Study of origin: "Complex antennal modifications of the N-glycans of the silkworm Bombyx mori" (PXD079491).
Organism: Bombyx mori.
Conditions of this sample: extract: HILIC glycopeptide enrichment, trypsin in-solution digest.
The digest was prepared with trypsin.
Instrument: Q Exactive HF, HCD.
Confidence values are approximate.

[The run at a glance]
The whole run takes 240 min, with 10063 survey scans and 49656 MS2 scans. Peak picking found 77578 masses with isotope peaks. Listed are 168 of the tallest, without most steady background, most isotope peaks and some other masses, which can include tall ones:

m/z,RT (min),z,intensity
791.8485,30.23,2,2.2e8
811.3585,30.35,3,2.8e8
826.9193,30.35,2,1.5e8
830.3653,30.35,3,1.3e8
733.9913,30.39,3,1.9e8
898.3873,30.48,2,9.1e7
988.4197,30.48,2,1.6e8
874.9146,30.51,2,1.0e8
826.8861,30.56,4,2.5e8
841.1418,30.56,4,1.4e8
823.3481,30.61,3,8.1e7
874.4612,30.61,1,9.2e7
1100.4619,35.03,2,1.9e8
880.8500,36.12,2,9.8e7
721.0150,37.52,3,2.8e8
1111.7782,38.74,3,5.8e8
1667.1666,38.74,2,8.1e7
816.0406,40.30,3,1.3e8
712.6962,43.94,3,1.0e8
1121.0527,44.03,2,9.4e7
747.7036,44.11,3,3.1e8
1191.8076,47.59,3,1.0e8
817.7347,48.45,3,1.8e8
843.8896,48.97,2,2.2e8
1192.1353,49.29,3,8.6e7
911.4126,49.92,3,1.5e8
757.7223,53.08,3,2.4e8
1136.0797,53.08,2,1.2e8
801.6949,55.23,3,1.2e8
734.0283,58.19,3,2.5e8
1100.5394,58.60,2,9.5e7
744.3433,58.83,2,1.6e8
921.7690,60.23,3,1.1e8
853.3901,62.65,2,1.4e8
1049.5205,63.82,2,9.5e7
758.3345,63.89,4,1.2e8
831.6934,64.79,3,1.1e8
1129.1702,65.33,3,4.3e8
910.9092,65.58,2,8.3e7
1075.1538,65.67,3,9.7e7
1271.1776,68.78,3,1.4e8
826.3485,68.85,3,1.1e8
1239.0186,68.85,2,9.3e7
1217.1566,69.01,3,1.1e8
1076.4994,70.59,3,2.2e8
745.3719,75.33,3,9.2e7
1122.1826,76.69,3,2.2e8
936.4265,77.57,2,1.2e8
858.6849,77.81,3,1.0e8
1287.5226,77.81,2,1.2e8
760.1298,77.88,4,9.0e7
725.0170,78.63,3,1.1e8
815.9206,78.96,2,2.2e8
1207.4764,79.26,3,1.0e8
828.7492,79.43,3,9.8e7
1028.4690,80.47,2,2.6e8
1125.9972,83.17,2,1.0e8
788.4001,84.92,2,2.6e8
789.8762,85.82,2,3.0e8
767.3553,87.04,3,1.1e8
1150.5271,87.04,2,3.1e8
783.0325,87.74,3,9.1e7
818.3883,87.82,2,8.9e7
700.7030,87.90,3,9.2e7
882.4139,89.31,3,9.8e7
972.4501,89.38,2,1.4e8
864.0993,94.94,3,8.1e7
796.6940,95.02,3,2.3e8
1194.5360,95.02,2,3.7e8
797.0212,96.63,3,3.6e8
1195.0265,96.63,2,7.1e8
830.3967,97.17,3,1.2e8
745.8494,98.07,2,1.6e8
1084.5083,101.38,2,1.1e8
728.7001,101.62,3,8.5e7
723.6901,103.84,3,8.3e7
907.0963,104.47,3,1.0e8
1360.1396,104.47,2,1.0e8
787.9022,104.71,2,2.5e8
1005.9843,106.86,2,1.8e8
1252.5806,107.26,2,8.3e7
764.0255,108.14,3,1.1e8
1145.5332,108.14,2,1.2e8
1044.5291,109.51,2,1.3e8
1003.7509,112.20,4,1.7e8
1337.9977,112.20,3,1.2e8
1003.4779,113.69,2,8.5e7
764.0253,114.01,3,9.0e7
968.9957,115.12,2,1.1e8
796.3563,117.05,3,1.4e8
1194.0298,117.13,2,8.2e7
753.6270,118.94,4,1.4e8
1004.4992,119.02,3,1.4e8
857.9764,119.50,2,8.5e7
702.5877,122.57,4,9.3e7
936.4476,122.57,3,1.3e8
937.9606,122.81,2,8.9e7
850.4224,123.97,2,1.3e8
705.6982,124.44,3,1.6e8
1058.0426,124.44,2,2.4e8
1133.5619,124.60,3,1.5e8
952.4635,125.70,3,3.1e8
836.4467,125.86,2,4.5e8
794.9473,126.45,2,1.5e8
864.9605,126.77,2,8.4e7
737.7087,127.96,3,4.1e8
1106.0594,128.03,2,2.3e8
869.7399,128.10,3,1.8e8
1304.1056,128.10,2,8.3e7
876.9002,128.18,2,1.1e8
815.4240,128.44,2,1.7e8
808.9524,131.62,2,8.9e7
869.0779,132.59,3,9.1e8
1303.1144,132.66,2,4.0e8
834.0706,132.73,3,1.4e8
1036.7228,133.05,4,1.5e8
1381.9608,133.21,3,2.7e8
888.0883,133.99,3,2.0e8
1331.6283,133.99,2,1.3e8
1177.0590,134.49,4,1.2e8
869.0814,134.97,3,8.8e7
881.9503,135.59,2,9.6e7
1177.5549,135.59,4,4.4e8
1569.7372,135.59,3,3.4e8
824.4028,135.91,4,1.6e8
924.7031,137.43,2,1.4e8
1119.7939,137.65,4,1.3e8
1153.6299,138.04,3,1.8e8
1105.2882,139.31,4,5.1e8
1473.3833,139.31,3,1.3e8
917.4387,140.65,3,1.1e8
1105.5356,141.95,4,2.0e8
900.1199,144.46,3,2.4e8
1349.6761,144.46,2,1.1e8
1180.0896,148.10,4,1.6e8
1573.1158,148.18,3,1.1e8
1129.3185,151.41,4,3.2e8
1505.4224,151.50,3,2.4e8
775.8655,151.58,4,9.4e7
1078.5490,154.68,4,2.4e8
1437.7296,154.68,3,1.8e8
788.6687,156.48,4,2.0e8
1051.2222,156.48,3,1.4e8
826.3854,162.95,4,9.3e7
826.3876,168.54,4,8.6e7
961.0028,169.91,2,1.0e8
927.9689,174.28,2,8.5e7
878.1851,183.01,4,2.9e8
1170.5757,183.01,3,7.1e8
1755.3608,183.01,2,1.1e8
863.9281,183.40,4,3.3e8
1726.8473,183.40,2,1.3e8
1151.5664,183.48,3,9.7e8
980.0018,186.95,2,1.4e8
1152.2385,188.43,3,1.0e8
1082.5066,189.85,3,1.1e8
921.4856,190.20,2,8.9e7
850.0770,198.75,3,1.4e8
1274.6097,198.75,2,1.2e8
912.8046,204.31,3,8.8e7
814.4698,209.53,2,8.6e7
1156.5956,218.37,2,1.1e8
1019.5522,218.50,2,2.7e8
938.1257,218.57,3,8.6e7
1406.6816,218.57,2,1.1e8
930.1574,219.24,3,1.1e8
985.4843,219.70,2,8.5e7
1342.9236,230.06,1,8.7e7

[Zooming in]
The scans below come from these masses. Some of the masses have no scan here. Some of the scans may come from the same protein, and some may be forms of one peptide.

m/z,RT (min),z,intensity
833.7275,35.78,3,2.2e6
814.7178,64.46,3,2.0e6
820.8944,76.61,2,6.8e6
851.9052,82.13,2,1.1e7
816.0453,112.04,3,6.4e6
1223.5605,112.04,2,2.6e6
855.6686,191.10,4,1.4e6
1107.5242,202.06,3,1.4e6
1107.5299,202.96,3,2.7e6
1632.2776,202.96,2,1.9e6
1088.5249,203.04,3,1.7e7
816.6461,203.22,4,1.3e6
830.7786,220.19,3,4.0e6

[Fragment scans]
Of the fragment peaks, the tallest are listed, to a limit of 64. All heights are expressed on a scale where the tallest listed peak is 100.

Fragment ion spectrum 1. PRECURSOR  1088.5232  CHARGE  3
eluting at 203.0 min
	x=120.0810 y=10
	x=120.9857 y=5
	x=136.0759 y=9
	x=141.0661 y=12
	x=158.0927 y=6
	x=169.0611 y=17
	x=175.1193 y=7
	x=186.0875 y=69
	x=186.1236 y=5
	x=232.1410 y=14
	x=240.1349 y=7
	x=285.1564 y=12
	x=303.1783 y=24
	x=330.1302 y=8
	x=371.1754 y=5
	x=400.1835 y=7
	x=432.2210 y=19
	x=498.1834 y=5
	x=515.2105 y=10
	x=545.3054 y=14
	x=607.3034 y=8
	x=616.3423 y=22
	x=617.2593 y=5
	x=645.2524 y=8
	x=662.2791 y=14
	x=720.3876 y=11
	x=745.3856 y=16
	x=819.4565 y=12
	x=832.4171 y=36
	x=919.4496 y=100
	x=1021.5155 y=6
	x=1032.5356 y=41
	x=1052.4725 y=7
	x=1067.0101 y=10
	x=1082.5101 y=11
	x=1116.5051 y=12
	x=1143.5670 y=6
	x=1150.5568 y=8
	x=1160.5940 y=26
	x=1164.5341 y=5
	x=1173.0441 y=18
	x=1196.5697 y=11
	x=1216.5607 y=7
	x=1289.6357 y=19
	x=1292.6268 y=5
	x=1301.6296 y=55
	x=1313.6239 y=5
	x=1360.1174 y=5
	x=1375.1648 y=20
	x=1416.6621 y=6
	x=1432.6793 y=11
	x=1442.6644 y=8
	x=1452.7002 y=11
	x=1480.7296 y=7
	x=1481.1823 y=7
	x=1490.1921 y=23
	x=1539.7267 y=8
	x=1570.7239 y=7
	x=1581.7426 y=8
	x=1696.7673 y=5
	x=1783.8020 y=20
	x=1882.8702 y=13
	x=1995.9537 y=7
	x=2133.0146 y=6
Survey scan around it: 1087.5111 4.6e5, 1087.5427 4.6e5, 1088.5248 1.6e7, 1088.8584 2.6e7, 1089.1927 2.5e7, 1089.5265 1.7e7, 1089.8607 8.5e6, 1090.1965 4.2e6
Peaks accounted for:
ion	m/z
y1	175.1193
y2	232.1410
y3	303.1783
y4	432.2210
y5	545.3054
y6	616.3423
y7	745.3856
y8	832.4171
y9	919.4496
y10	1032.5356
y11	1160.5940
y12	1289.6357
y13	1452.7002
y14	1581.7426
y15	1696.7673
y16	1783.8020
y17	1882.8702
y18	1995.9537
y19	2133.0146
y19^2	1067.0101
y21^2	1196.5697
y23^2	1301.6296
y24^2	1375.1648
y25^2	1432.6793
y26^2	1490.1921
y27^2	1539.7267
b2	186.0875
b3	285.1564
b4	400.1835
b5	515.2105
b6	662.2791
b13	1480.7296
b18^2	1052.4725
b19^2	1116.5051
b20^2	1173.0441
b21^2	1216.5607
b24^2	1360.1174
b25^2	1416.6621
b26^2	1481.1823
y11-NH3	1143.5670
y23-H2O^2	1292.6268
b2-NH3	169.0611
b5-NH3	498.1834
b6-NH3	645.2524
b20-NH3^2	1164.5341
a2	158.0927
precursor-H2O^3	1082.5101
int. VDD	330.1302
int. PLC(cam)	371.1754
int. PLC(cam)VH	607.3034
int. PLC(cam)VHL	720.3876
Imm-F	120.0810
Imm-Y	136.0759
Match: ANVDDFPLC(cam)VHLVSDEYEQLSSEALEAGR
How sure: 0.99
Other possibilities: none found

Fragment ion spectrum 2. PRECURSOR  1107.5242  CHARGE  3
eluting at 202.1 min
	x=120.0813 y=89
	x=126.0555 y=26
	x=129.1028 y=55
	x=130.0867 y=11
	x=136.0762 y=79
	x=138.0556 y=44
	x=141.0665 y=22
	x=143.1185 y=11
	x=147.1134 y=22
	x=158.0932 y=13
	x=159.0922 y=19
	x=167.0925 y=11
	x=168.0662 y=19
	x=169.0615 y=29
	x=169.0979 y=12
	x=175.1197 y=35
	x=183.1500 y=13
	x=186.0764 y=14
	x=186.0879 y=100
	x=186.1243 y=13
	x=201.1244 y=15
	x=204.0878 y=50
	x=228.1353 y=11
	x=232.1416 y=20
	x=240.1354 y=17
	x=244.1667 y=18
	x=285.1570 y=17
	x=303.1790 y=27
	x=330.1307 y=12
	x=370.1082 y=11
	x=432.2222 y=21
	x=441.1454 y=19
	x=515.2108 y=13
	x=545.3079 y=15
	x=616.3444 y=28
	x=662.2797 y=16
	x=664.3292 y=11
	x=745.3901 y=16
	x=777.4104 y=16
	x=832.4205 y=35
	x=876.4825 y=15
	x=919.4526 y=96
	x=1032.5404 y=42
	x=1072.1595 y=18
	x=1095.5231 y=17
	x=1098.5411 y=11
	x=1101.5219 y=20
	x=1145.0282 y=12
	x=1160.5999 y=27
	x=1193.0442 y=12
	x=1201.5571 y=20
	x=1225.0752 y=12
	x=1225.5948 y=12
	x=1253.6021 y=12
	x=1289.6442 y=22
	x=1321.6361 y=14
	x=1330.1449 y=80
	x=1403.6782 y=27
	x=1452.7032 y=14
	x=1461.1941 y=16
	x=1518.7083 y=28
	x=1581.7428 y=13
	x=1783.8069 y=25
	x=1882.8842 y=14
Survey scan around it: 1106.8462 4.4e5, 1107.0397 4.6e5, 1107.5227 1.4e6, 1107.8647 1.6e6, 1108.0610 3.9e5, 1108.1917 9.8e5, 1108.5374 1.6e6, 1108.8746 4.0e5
Compared with scan 1, this peptide measures about 57.00 Da heavier. The peaks in common include that scan's y9, y10, y11, y12, y13, y14, y16 and y17. Moved by the same mass, divided by the ion's charge: scan 1's b20^2 to 1201.5571, y19^2 to 1095.5231, y21^2 to 1225.0752, y23^2 to 1330.1449, y24^2 to 1403.6782.
Peaks accounted for:
ion	m/z
y1	175.1197
y2	232.1416
y3	303.1790
y4	432.2222
y5	545.3079
y6	616.3444
y7	745.3901
y8	832.4205
y9	919.4526
y10	1032.5404
y11	1160.5999
y12	1289.6442
y13	1452.7032
y14	1581.7428
y16	1783.8069
y17	1882.8842
y19^2	1095.5231
y21^2	1225.0752
y23^2	1330.1449
y24^2	1403.6782
y25^2	1461.1941
y26^2	1518.7083
b2	186.0879
b3	285.1570
b5	515.2108
b6	662.2797
b20^2	1201.5571
y23-NH3^2	1321.6361
b2-NH3	169.0615
b20-NH3^2	1193.0442
a2	158.0932
precursor-H2O^3	1101.5219
int. LS	201.1244
int. VDD	330.1307
int. PLC(cam)VH(cam)	664.3292
int. PLC(cam)VH(cam)L	777.4104
Imm-F	120.0813
Imm-Y	136.0762
Match: ANVDDFPLC(cam)VH(cam)LVSDEYEQLSSEALEAGR
How sure: 0.70
Other possibilities: none found

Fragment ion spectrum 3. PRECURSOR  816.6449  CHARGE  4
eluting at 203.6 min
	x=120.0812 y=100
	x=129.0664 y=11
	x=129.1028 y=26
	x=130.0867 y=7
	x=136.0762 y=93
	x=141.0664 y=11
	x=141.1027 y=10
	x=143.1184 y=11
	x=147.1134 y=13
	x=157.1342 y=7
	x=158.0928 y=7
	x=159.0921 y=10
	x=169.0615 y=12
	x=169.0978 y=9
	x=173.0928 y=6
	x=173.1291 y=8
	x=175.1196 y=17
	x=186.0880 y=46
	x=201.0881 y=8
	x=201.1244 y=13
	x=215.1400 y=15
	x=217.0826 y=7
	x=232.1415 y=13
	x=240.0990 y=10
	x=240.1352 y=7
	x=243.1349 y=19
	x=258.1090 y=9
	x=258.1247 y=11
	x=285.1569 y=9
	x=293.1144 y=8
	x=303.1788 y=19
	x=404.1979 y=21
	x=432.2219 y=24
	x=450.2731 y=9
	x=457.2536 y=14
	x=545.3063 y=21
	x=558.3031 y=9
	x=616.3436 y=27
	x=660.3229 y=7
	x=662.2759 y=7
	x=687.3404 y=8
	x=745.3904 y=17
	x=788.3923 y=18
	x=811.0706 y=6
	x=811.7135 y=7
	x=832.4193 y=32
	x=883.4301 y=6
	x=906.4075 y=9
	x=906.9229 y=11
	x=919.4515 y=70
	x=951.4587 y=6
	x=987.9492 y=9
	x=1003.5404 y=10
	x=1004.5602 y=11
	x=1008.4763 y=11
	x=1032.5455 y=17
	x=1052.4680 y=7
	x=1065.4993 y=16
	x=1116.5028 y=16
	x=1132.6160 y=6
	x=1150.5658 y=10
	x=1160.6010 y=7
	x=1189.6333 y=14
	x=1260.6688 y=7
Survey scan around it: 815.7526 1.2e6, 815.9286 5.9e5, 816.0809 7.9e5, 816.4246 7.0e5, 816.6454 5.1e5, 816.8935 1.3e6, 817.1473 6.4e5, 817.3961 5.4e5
The same neutral mass as scan 1, at another charge. Shared peaks include scan 1's y4, y5, y6, y7, y8, y9, y10 and y11.
Peaks accounted for:
ion	m/z
y1	175.1196
y2	232.1415
y3	303.1788
y4	432.2219
y5	545.3063
y6	616.3436
y7	745.3904
y8	832.4193
y9	919.4515
y10	1032.5455
y11	1160.6010
b2	186.0880
b3	285.1569
b6	662.2759
b17^2	987.9492
b18^2	1052.4680
b19^2	1116.5028
b2-NH3	169.0615
a2	158.0928
int. AG	129.0664
int. EA-CO	173.0928
int. LS-CO	173.1291
int. EA	201.0881
int. LS	201.1244
int. LE-CO	215.1400
int. SE	217.0826
int. EQ-H2O	240.0990
int. LE	243.1349
int. EQ	258.1090
int. EY	293.1144
Imm-F	120.0812
Imm-Y	136.0762
Match: ANVDDFPLC(cam)VHLVSDEYEQLSSEALEAGR
How sure: 0.99
Other possibilities: none found

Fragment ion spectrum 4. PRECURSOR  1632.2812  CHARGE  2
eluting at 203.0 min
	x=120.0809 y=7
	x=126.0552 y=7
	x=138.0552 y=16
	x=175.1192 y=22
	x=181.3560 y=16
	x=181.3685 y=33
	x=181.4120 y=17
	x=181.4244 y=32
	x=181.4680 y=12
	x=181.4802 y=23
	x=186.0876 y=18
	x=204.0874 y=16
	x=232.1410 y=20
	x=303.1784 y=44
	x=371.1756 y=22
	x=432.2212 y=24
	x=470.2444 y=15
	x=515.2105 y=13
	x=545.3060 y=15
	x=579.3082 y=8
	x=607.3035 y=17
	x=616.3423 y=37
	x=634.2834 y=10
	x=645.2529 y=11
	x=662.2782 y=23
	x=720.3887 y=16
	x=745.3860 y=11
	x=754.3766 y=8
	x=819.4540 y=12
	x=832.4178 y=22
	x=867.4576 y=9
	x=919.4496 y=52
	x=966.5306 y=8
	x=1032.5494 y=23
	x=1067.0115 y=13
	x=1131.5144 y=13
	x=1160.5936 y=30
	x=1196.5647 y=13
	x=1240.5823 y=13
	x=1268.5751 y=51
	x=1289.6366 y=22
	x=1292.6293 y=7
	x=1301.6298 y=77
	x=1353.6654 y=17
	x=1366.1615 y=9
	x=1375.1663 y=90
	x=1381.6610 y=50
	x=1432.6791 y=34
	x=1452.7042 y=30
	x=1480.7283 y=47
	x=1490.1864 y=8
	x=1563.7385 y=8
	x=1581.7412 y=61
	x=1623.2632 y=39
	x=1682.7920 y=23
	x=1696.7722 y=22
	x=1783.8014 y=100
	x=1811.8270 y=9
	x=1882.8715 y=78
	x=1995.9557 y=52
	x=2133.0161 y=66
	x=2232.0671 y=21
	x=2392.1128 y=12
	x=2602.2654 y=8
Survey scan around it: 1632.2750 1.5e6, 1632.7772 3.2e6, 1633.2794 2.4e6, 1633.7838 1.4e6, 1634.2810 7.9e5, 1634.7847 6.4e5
The same neutral mass as scan 1, at another charge and at about the same time. Recurring here: that scan's y18, y19, y19^2, y21^2, y23^2, y24^2, y25^2 and y26^2.
Peaks accounted for:
ion	m/z
y1	175.1192
y2	232.1410
y3	303.1784
y4	432.2212
y5	545.3060
y6	616.3423
y7	745.3860
y8	832.4178
y9	919.4496
y11	1160.5936
y12	1289.6366
y13	1452.7042
y14	1581.7412
y15	1696.7722
y16	1783.8014
y17	1882.8715
y18	1995.9557
y19	2133.0161
y19^2	1067.0115
y20	2232.0671
y21	2392.1128
y21^2	1196.5647
y23	2602.2654
y23^2	1301.6298
y24^2	1375.1663
y25^2	1432.6791
y26^2	1490.1864
b2	186.0876
b5	515.2105
b6	662.2782
b10	1131.5144
b11	1268.5751
b12	1381.6610
b13	1480.7283
b15	1682.7920
b16	1811.8270
y14-H2O	1563.7385
y23-H2O^2	1292.6293
y24-H2O^2	1366.1615
b6-NH3	645.2529
a6	634.2834
a11	1240.5823
a12	1353.6654
precursor-H2O^2	1623.2632
int. PLC(cam)	371.1756
int. PLC(cam)V	470.2444
int. PLC(cam)VH	607.3035
int. PLC(cam)VHL	720.3887
Imm-F	120.0809
Match: ANVDDFPLC(cam)VHLVSDEYEQLSSEALEAGR
How sure: 0.99
Other possibilities: none found

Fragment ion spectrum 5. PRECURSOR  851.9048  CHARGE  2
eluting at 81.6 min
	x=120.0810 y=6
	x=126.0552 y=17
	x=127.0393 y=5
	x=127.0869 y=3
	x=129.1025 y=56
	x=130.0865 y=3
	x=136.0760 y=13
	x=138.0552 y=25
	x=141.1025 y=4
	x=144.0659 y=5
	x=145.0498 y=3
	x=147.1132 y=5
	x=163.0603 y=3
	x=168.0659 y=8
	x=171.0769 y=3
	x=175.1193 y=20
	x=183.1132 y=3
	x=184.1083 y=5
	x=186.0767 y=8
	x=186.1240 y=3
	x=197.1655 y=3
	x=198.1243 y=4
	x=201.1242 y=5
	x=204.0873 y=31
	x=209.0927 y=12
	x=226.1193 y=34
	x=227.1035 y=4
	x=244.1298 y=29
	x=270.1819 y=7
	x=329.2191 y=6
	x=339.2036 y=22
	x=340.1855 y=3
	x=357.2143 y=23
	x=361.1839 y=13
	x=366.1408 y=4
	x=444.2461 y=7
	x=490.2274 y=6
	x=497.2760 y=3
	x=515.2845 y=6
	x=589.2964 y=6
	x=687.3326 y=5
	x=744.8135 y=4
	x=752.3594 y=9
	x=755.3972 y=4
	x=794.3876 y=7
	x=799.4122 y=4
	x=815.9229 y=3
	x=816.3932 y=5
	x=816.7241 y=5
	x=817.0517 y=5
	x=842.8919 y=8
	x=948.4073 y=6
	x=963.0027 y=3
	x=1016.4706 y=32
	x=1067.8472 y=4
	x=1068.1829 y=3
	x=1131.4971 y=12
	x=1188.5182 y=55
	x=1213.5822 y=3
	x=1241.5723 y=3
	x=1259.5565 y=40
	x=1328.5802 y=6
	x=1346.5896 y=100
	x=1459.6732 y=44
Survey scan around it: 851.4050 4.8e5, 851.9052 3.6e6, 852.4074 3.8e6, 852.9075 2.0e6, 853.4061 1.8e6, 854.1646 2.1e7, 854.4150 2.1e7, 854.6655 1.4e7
Peaks accounted for:
ion	m/z
y1	175.1193
y3	361.1839
y4	490.2274
y5	589.2964
y6	752.3594
y8	1016.4706
y9	1131.4971
y10	1188.5182
y11	1259.5565
y12	1346.5896
y13	1459.6732
y14^2	794.3876
b2	244.1298
b3	357.2143
b4	444.2461
b5	515.2845
b7	687.3326
b11	1213.5822
y12-H2O	1328.5802
b2-H2O	226.1193
b2-NH3	227.1035
b3-H2O	339.2036
b3-NH3	340.1855
b5-H2O	497.2760
a3	329.2191
precursor-H2O^2	842.8919
int. LS-H2O	183.1132
int. LS	201.1242
Imm-Y	136.0760
Match: DKLSAGDYTYVEGER
How sure: 0.99
Other possibilities: none found

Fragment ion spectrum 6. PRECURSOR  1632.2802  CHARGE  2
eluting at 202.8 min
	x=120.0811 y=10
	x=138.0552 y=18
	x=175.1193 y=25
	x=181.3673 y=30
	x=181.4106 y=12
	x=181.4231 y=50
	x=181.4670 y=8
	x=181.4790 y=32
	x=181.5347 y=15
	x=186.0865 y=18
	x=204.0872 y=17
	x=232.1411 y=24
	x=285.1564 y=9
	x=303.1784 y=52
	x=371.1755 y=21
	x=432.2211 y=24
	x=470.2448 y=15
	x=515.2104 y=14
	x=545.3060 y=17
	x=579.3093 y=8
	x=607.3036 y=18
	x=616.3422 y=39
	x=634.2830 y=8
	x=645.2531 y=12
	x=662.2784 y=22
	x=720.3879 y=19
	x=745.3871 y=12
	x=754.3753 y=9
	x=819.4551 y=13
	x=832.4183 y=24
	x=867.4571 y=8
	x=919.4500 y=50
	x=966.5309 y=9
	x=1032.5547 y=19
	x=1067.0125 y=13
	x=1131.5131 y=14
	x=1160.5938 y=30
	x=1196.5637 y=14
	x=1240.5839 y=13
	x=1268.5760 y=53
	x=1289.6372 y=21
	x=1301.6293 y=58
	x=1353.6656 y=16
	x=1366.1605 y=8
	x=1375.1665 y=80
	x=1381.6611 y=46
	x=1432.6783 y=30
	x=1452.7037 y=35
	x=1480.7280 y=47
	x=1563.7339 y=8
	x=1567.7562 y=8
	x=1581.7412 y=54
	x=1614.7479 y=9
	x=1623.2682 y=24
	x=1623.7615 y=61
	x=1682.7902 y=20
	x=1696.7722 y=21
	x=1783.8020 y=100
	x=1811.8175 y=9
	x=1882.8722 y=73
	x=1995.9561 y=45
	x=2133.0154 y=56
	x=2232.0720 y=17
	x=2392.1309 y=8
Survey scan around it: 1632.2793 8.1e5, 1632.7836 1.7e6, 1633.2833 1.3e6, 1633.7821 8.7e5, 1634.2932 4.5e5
The same neutral mass as scan 1, in a different charge state and at about the same time. Shared peaks include that scan's y17, y18, y19, y19^2, y21^2, y23^2, y24^2 and y25^2.
Peaks accounted for:
ion	m/z
y1	175.1193
y2	232.1411
y3	303.1784
y4	432.2211
y5	545.3060
y6	616.3422
y7	745.3871
y8	832.4183
y9	919.4500
y11	1160.5938
y12	1289.6372
y13	1452.7037
y14	1581.7412
y15	1696.7722
y16	1783.8020
y17	1882.8722
y18	1995.9561
y19	2133.0154
y19^2	1067.0125
y20	2232.0720
y21	2392.1309
y21^2	1196.5637
y23^2	1301.6293
y24^2	1375.1665
y25^2	1432.6783
b2	186.0865
b3	285.1564
b5	515.2104
b6	662.2784
b10	1131.5131
b11	1268.5760
b12	1381.6611
b13	1480.7280
b14	1567.7562
b15	1682.7902
b16	1811.8175
y14-H2O	1563.7339
y24-H2O^2	1366.1605
b6-NH3	645.2531
a6	634.2830
a11	1240.5839
a12	1353.6656
precursor-H2O^2	1623.2682
precursor-NH3^2	1623.7615
int. PLC(cam)	371.1755
int. PLC(cam)V	470.2448
int. PLC(cam)VH	607.3036
int. PLC(cam)VHL	720.3879
Imm-F	120.0811
Match: ANVDDFPLC(cam)VHLVSDEYEQLSSEALEAGR
How sure: 0.99
Other possibilities: none found

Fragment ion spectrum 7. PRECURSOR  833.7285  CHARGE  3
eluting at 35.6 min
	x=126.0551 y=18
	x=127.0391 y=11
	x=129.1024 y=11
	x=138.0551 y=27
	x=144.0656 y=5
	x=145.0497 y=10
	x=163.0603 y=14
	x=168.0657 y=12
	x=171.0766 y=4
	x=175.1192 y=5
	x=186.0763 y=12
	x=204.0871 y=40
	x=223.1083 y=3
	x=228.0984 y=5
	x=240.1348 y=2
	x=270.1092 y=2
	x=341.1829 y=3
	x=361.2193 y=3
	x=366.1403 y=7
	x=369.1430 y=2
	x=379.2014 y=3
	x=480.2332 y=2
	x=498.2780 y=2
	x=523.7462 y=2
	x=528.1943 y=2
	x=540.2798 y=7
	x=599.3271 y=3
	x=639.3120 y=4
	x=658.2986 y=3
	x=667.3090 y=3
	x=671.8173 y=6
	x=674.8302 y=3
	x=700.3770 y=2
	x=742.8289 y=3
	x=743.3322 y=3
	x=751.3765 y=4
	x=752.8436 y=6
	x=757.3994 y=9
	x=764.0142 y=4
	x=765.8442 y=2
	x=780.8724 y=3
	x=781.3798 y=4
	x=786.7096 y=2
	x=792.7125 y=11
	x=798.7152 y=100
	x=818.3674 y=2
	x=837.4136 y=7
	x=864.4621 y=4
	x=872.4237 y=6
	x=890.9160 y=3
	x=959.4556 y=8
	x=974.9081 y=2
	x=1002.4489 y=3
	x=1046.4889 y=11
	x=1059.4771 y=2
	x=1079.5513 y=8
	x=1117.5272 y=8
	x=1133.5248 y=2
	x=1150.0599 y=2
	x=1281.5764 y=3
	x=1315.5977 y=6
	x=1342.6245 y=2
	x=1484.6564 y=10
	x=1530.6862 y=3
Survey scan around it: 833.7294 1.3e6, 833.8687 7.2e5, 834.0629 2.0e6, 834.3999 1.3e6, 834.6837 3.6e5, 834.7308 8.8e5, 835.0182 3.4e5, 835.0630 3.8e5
Peaks accounted for: nothing assigned
Match: no reliable match

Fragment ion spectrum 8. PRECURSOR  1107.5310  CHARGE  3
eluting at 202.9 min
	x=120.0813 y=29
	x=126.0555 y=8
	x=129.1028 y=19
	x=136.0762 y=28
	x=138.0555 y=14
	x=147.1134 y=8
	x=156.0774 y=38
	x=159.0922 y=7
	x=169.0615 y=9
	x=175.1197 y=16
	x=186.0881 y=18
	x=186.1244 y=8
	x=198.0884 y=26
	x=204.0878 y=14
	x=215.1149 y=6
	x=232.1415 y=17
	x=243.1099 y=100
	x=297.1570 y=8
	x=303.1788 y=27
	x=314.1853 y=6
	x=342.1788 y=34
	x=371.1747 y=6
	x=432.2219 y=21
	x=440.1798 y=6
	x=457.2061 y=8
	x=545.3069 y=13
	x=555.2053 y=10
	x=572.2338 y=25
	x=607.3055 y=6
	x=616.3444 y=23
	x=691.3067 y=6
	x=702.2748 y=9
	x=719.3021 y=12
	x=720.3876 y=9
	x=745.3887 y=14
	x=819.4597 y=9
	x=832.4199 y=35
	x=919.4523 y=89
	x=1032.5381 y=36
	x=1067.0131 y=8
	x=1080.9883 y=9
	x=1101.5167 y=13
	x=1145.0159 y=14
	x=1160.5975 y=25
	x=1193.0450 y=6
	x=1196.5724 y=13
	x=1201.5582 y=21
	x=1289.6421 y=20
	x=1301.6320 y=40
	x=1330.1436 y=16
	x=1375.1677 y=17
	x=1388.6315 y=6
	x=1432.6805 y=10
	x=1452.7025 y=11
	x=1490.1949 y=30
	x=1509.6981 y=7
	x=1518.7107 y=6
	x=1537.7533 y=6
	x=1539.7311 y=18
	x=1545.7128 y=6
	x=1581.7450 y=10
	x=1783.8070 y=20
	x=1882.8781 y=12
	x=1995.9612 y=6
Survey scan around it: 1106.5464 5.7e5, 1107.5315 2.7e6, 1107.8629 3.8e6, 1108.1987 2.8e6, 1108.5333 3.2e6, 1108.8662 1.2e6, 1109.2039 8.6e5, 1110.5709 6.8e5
Peaks accounted for: nothing assigned
Match: no peptide assigned

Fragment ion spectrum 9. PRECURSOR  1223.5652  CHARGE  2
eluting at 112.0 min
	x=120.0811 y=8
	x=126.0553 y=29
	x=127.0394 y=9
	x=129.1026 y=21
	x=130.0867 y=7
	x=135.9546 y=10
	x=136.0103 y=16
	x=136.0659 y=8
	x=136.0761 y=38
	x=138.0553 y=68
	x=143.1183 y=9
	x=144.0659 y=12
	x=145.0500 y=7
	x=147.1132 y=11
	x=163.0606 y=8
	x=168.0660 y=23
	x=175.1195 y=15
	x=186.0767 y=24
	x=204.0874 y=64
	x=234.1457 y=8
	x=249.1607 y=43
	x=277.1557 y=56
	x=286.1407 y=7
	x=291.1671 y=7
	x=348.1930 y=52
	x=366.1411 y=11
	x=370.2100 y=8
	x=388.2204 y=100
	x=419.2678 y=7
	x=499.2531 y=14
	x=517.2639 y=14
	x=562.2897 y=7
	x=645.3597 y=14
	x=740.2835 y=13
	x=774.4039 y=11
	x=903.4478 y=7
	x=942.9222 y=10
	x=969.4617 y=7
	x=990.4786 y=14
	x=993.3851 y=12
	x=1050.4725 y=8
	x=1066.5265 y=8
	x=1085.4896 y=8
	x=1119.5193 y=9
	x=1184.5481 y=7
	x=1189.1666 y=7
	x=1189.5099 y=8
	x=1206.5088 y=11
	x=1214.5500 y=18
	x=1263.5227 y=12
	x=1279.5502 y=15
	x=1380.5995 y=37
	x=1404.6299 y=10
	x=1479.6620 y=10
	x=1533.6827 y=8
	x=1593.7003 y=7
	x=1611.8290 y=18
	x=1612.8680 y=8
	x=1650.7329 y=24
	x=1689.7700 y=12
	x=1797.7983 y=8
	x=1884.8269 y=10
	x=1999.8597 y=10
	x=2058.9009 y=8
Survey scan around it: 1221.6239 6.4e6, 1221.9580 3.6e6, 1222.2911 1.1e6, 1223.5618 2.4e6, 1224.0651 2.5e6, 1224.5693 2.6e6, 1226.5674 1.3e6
Peaks accounted for:
ion	m/z
y1	147.1132
y2	234.1457
y3	291.1671
y4	388.2204
y5	517.2639
y6	645.3597
y7	774.4039
y8	903.4478
y9	990.4786
y10	1119.5193
y11	1279.5502
y12	1380.5995
y13	1479.6620
y14	1593.7003
y15	1650.7329
y16	1797.7983
y17	1884.8269
y17^2	942.9222
y18	1999.8597
y20^2	1085.4896
b2	277.1557
b3	348.1930
b5	562.2897
b10	1066.5265
b18	2058.9009
y1-H2O	129.1026
y1-NH3	130.0867
y4-H2O	370.2100
y5-H2O	499.2531
a2	249.1607
precursor-H2O^2	1214.5500
int. AVD	286.1407
Imm-F	120.0811
Imm-Y	136.0761
Match: YLAVDSFGNVTC(cam)ESEEKEPGSK
How sure: 0.99
Other possibilities: none found

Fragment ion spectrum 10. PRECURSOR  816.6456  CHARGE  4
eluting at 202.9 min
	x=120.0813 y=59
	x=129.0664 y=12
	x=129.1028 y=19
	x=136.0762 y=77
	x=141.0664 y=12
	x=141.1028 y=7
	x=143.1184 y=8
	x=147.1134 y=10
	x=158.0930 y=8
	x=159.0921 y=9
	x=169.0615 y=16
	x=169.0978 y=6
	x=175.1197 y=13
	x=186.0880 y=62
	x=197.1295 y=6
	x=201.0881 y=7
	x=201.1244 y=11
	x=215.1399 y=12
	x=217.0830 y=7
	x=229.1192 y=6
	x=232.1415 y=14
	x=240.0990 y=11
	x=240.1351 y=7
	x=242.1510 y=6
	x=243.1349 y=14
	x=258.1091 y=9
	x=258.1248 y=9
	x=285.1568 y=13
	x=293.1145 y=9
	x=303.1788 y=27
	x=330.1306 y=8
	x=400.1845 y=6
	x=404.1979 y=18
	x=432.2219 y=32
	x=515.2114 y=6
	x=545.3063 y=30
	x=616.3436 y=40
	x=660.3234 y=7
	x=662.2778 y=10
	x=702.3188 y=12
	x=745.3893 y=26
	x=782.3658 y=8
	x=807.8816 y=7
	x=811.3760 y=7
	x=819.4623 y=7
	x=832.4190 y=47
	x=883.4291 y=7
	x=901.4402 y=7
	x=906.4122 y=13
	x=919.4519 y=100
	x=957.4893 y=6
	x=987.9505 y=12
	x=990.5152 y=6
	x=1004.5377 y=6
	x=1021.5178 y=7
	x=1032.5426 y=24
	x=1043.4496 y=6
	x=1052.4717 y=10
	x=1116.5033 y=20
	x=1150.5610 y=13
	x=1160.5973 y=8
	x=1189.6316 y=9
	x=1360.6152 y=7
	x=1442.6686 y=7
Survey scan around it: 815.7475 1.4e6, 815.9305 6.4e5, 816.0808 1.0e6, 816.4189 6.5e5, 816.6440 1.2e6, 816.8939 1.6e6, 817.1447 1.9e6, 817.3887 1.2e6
Same precursor as scan 3. Shared peaks include scan 3's y4, y5, y6, y7, y8, y9, y10 and y11.
Peaks accounted for:
ion	m/z
y1	175.1197
y2	232.1415
y3	303.1788
y4	432.2219
y5	545.3063
y6	616.3436
y7	745.3893
y8	832.4190
y9	919.4519
y10	1032.5426
y11	1160.5973
b2	186.0880
b3	285.1568
b4	400.1845
b5	515.2114
b6	662.2778
b16^2	906.4122
b17^2	987.9505
b18^2	1052.4717
b19^2	1116.5033
y9-H2O	901.4402
y14-H2O^2	782.3658
b2-NH3	169.0615
a2	158.0930
int. AG	129.0664
int. EA	201.0881
int. LS	201.1244
int. LE-CO	215.1399
int. SE	217.0830
int. EQ-H2O	240.0990
int. QL	242.1510
int. LE	243.1349
int. EQ	258.1091
int. EY	293.1145
int. VDD	330.1306
Imm-F	120.0813
Imm-Y	136.0762
Match: ANVDDFPLC(cam)VHLVSDEYEQLSSEALEAGR
How sure: 0.99
Other possibilities: none found

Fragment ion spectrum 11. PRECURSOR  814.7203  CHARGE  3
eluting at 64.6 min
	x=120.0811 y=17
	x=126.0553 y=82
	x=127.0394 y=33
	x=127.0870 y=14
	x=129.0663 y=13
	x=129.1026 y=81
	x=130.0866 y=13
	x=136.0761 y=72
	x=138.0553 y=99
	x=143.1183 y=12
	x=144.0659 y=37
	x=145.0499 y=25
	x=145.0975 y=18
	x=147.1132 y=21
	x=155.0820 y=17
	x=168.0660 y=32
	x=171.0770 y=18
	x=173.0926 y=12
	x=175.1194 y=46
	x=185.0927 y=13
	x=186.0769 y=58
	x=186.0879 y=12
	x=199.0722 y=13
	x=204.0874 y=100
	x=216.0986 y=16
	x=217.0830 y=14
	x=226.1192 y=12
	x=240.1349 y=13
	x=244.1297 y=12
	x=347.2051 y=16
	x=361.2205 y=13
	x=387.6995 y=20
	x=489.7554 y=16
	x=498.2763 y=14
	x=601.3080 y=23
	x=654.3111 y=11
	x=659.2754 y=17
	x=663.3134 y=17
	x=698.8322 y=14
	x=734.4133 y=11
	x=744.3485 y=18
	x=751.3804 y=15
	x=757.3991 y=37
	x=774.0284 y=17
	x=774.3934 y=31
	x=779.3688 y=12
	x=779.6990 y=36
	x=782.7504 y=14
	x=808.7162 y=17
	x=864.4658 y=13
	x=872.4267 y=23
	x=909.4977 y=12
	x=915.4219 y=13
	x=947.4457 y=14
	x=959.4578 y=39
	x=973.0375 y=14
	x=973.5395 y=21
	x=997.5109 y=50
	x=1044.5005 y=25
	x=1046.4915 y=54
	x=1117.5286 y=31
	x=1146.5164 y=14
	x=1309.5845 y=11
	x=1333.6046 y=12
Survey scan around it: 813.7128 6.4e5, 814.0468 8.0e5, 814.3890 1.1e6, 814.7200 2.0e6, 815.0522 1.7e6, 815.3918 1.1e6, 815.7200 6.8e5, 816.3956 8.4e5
Peaks accounted for:
ion	m/z
y1	175.1194
y3	361.2205
y4	498.2763
y7	757.3991
y8	872.4267
y9	959.4578
y10	1046.4915
y11	1117.5286
y13	1333.6046
b6	751.3804
b7	864.4658
b9^2	489.7554
b12^2	663.3134
b13^2	698.8322
b2-H2O	240.1349
b12-H2O^2	654.3111
precursor-H2O^3	808.7162
Match: KENLEHLGGMSEASSDGTTHSVR
How sure: 0.99
Other possibilities: none found

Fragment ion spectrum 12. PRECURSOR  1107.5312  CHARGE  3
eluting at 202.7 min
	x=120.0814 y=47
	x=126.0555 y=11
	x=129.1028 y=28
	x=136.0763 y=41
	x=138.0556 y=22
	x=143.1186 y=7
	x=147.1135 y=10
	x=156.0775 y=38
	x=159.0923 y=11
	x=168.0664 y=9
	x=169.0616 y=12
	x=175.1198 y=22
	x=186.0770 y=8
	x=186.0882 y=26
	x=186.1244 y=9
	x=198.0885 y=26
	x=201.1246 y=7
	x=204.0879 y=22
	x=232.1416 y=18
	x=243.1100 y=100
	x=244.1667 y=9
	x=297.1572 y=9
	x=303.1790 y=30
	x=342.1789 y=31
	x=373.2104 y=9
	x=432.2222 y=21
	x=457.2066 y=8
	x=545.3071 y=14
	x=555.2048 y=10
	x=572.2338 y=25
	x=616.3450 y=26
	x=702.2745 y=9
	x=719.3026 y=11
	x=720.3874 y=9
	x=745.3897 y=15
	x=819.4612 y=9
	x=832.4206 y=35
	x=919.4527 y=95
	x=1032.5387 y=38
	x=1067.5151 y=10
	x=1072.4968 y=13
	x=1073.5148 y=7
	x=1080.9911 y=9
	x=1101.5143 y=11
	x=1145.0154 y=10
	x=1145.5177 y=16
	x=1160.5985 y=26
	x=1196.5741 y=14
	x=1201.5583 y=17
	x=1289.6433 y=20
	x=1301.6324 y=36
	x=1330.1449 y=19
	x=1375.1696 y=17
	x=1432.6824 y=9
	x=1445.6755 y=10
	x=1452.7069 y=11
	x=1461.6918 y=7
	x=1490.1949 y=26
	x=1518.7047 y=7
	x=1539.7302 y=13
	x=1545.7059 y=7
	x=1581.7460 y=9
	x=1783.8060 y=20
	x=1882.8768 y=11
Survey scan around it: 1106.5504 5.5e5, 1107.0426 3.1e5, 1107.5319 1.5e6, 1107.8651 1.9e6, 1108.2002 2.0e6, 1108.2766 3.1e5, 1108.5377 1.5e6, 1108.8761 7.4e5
Peaks accounted for:
ion	m/z
y1	175.1198
y2	232.1416
y3	303.1790
y4	432.2222
y5	545.3071
y6	616.3450
y7	745.3897
y8	832.4206
y9	919.4527
y10	1032.5387
y11	1160.5985
y12	1289.6433
y13	1452.7069
y14	1581.7460
y16	1783.8060
y17	1882.8768
y21^2	1196.5741
y23^2	1301.6324
y24^2	1375.1696
y25^2	1432.6824
y26^2	1490.1949
y27^2	1539.7302
b2	243.1100
b3	342.1789
b4	457.2066
b5	572.2338
b6	719.3026
b18^2	1080.9911
b19^2	1145.0154
b20^2	1201.5583
b5-NH3	555.2048
b6-NH3	702.2745
precursor-H2O^3	1101.5143
int. LS	201.1246
int. PLC(cam)VHL	720.3874
Imm-F	120.0814
Imm-Y	136.0763
b19^2 isotope	1145.5177
Match: (cam)-ANVDDFPLC(cam)VHLVSDEYEQLSSEALEAGR
How sure: 0.45
Other possibilities: none found

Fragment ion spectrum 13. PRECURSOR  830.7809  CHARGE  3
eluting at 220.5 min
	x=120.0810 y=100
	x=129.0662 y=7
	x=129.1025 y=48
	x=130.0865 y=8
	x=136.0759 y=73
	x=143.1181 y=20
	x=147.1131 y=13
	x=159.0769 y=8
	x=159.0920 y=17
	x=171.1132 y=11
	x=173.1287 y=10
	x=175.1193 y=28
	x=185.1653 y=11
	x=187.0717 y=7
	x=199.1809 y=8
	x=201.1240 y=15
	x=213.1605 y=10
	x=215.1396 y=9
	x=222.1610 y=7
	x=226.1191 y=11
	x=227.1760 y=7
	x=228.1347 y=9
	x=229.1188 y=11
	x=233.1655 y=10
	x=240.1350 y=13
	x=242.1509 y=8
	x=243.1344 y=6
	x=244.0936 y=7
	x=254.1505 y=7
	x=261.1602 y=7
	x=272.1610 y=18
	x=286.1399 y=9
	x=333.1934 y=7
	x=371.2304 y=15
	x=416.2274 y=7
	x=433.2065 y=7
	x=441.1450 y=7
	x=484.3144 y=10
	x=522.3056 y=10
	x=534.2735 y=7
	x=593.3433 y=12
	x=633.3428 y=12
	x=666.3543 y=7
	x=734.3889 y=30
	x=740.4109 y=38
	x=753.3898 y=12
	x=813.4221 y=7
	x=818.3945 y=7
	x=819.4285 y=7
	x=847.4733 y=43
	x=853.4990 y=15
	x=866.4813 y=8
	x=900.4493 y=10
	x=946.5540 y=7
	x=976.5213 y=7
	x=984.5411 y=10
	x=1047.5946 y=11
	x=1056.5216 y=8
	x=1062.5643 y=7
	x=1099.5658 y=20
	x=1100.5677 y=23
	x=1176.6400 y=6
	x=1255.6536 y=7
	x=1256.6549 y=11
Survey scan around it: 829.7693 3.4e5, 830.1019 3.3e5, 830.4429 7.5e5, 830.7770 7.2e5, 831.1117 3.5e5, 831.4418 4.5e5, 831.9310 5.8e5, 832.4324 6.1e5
Peaks accounted for:
ion	m/z
y1	175.1193
y4	534.2735
y5	633.3428
y6	734.3889
y7	847.4733
y9	1047.5946
y10	1176.6400
b2	159.0769
b3	272.1610
b4	371.2304
b5	484.3144
y20-H2O^2	1100.5677
b3-H2O	254.1505
Match: SALVILAQGAEEMETVITVDMLR via the M+1 peak
How sure: 0.95
Other possibilities: none found

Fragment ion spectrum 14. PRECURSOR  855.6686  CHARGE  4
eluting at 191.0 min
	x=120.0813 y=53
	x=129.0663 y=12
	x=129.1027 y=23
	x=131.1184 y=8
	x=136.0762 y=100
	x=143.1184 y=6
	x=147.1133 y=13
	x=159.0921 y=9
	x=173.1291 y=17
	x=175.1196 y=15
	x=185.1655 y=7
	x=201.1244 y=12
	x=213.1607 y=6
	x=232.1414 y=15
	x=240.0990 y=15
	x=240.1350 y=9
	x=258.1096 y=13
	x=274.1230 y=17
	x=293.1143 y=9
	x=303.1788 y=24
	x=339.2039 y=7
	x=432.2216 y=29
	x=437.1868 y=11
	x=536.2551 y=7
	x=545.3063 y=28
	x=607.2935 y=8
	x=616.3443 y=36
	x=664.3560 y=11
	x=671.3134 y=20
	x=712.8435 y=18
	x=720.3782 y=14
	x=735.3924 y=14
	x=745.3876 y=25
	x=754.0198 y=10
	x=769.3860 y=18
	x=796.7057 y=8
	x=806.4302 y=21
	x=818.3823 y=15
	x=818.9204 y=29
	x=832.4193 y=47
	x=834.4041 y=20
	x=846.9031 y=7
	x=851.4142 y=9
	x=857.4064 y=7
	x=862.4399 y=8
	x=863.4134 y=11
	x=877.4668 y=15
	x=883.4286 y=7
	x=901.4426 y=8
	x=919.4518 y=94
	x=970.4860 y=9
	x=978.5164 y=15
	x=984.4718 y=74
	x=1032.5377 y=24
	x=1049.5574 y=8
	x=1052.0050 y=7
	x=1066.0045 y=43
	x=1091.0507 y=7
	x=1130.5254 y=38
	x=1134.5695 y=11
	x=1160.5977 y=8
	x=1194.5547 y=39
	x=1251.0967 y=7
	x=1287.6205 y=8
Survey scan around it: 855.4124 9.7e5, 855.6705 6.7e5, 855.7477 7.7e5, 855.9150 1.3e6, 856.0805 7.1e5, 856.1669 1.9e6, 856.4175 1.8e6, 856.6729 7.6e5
Relative to scan 10, this peptide measures about 156.09 Da heavier. Recurring here: scan 10's y4, y5, y6, y7, y8, y9, y10 and y11. Moved by the same mass, divided by the ion's charge: that scan's b5 to 671.3134 (b6 here), b6 to 818.3823 (b7 here), b16^2 to 984.4718 (b17^2 here), b17^2 to 1066.0045 (b18^2 here), b18^2 to 1130.5254 (b19^2 here).
Peaks accounted for:
ion	m/z
y1	175.1196
y2	232.1414
y3	303.1788
y4	432.2216
y5	545.3063
y6	616.3443
y7	745.3876
y8	832.4193
y9	919.4518
y10	1032.5377
y11	1160.5977
b6	671.3134
b7	818.3823
b11	1287.6205
b12^2	712.8435
b13^2	769.3860
b14^2	818.9204
b15^2	862.4399
b17^2	984.4718
b18^2	1066.0045
b19^2	1130.5254
b19^3	754.0198
b20^2	1194.5547
b20^3	796.7057
b21^2	1251.0967
b21^3	834.4041
b22^3	863.4134
y9-H2O	901.4426
precursor-NH3^4	851.4142
int. AG	129.0663
int. LS-CO	173.1291
int. LV-CO	185.1655
int. LS	201.1244
int. LV	213.1607
int. EQ-H2O	240.0990
int. EQ	258.1096
int. LC(cam)	274.1230
int. EY	293.1143
Imm-F	120.0813
Imm-Y	136.0762
Match: RANVDDFPLC(cam)VHLVSDEYEQLSSEALEAGR
How sure: 0.99
Other possibilities: none found

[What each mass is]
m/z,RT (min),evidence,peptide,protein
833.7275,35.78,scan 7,unlabelled,-
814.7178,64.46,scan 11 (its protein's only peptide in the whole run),KENLEHLGGMSEASSDGTTHSVR,IHoP (rests on one peptide)
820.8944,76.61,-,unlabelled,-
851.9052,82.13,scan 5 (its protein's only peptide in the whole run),DKLSAGDYTYVEGER,DJ-1/PfpI domain-containing protein (A0A8R2GA95) (rests on one peptide)
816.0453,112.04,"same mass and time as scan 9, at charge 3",YLAVDSFGNVTC(cam)ESEEKEPGSK,Fascin (A0A8R2M300)
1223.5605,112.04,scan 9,YLAVDSFGNVTC(cam)ESEEKEPGSK,Fascin (A0A8R2M300)
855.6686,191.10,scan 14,RANVDDFPLC(cam)VHLVSDEYEQLSSEALEAGR,Large ribosomal subunit protein uL16 (Q95P53)
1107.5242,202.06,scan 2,ANVDDFPLC(cam)VH(cam)LVSDEYEQLSSEALEAGR (uncertain),"Large ribosomal subunit protein uL16 (Q95P53), if the peptide is right"
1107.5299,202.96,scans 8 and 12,(cam)-ANVDDFPLC(cam)VHLVSDEYEQLSSEALEAGR (only a guess),"Large ribosomal subunit protein uL16 (Q95P53), if the peptide is right"
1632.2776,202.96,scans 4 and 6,ANVDDFPLC(cam)VHLVSDEYEQLSSEALEAGR,Large ribosomal subunit protein uL16 (Q95P53)
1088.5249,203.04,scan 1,ANVDDFPLC(cam)VHLVSDEYEQLSSEALEAGR,Large ribosomal subunit protein uL16 (Q95P53)
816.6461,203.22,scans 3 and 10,ANVDDFPLC(cam)VHLVSDEYEQLSSEALEAGR,Large ribosomal subunit protein uL16 (Q95P53)
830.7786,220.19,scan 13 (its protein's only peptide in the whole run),SALVILAQGAEEMETVITVDMLR via the M+1 peak,DJ-1/PfpI domain-containing protein (A0A8R2GA95) (rests on one peptide)

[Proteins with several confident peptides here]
- Scans 1, 3, 4, 6, 10 and 14: 2 peptides of Large ribosomal subunit protein uL16 (QM, Q95P53). These scans cover residues 40-69 of its 219 residues. Scans 2 and 12 may belong here too.
- Scans 5 and 13: 2 peptides of DJ-1/PfpI domain-containing protein (100422789, A0A8R2GA95). These scans cover residues 34-56 and 161-175 of its 220 residues.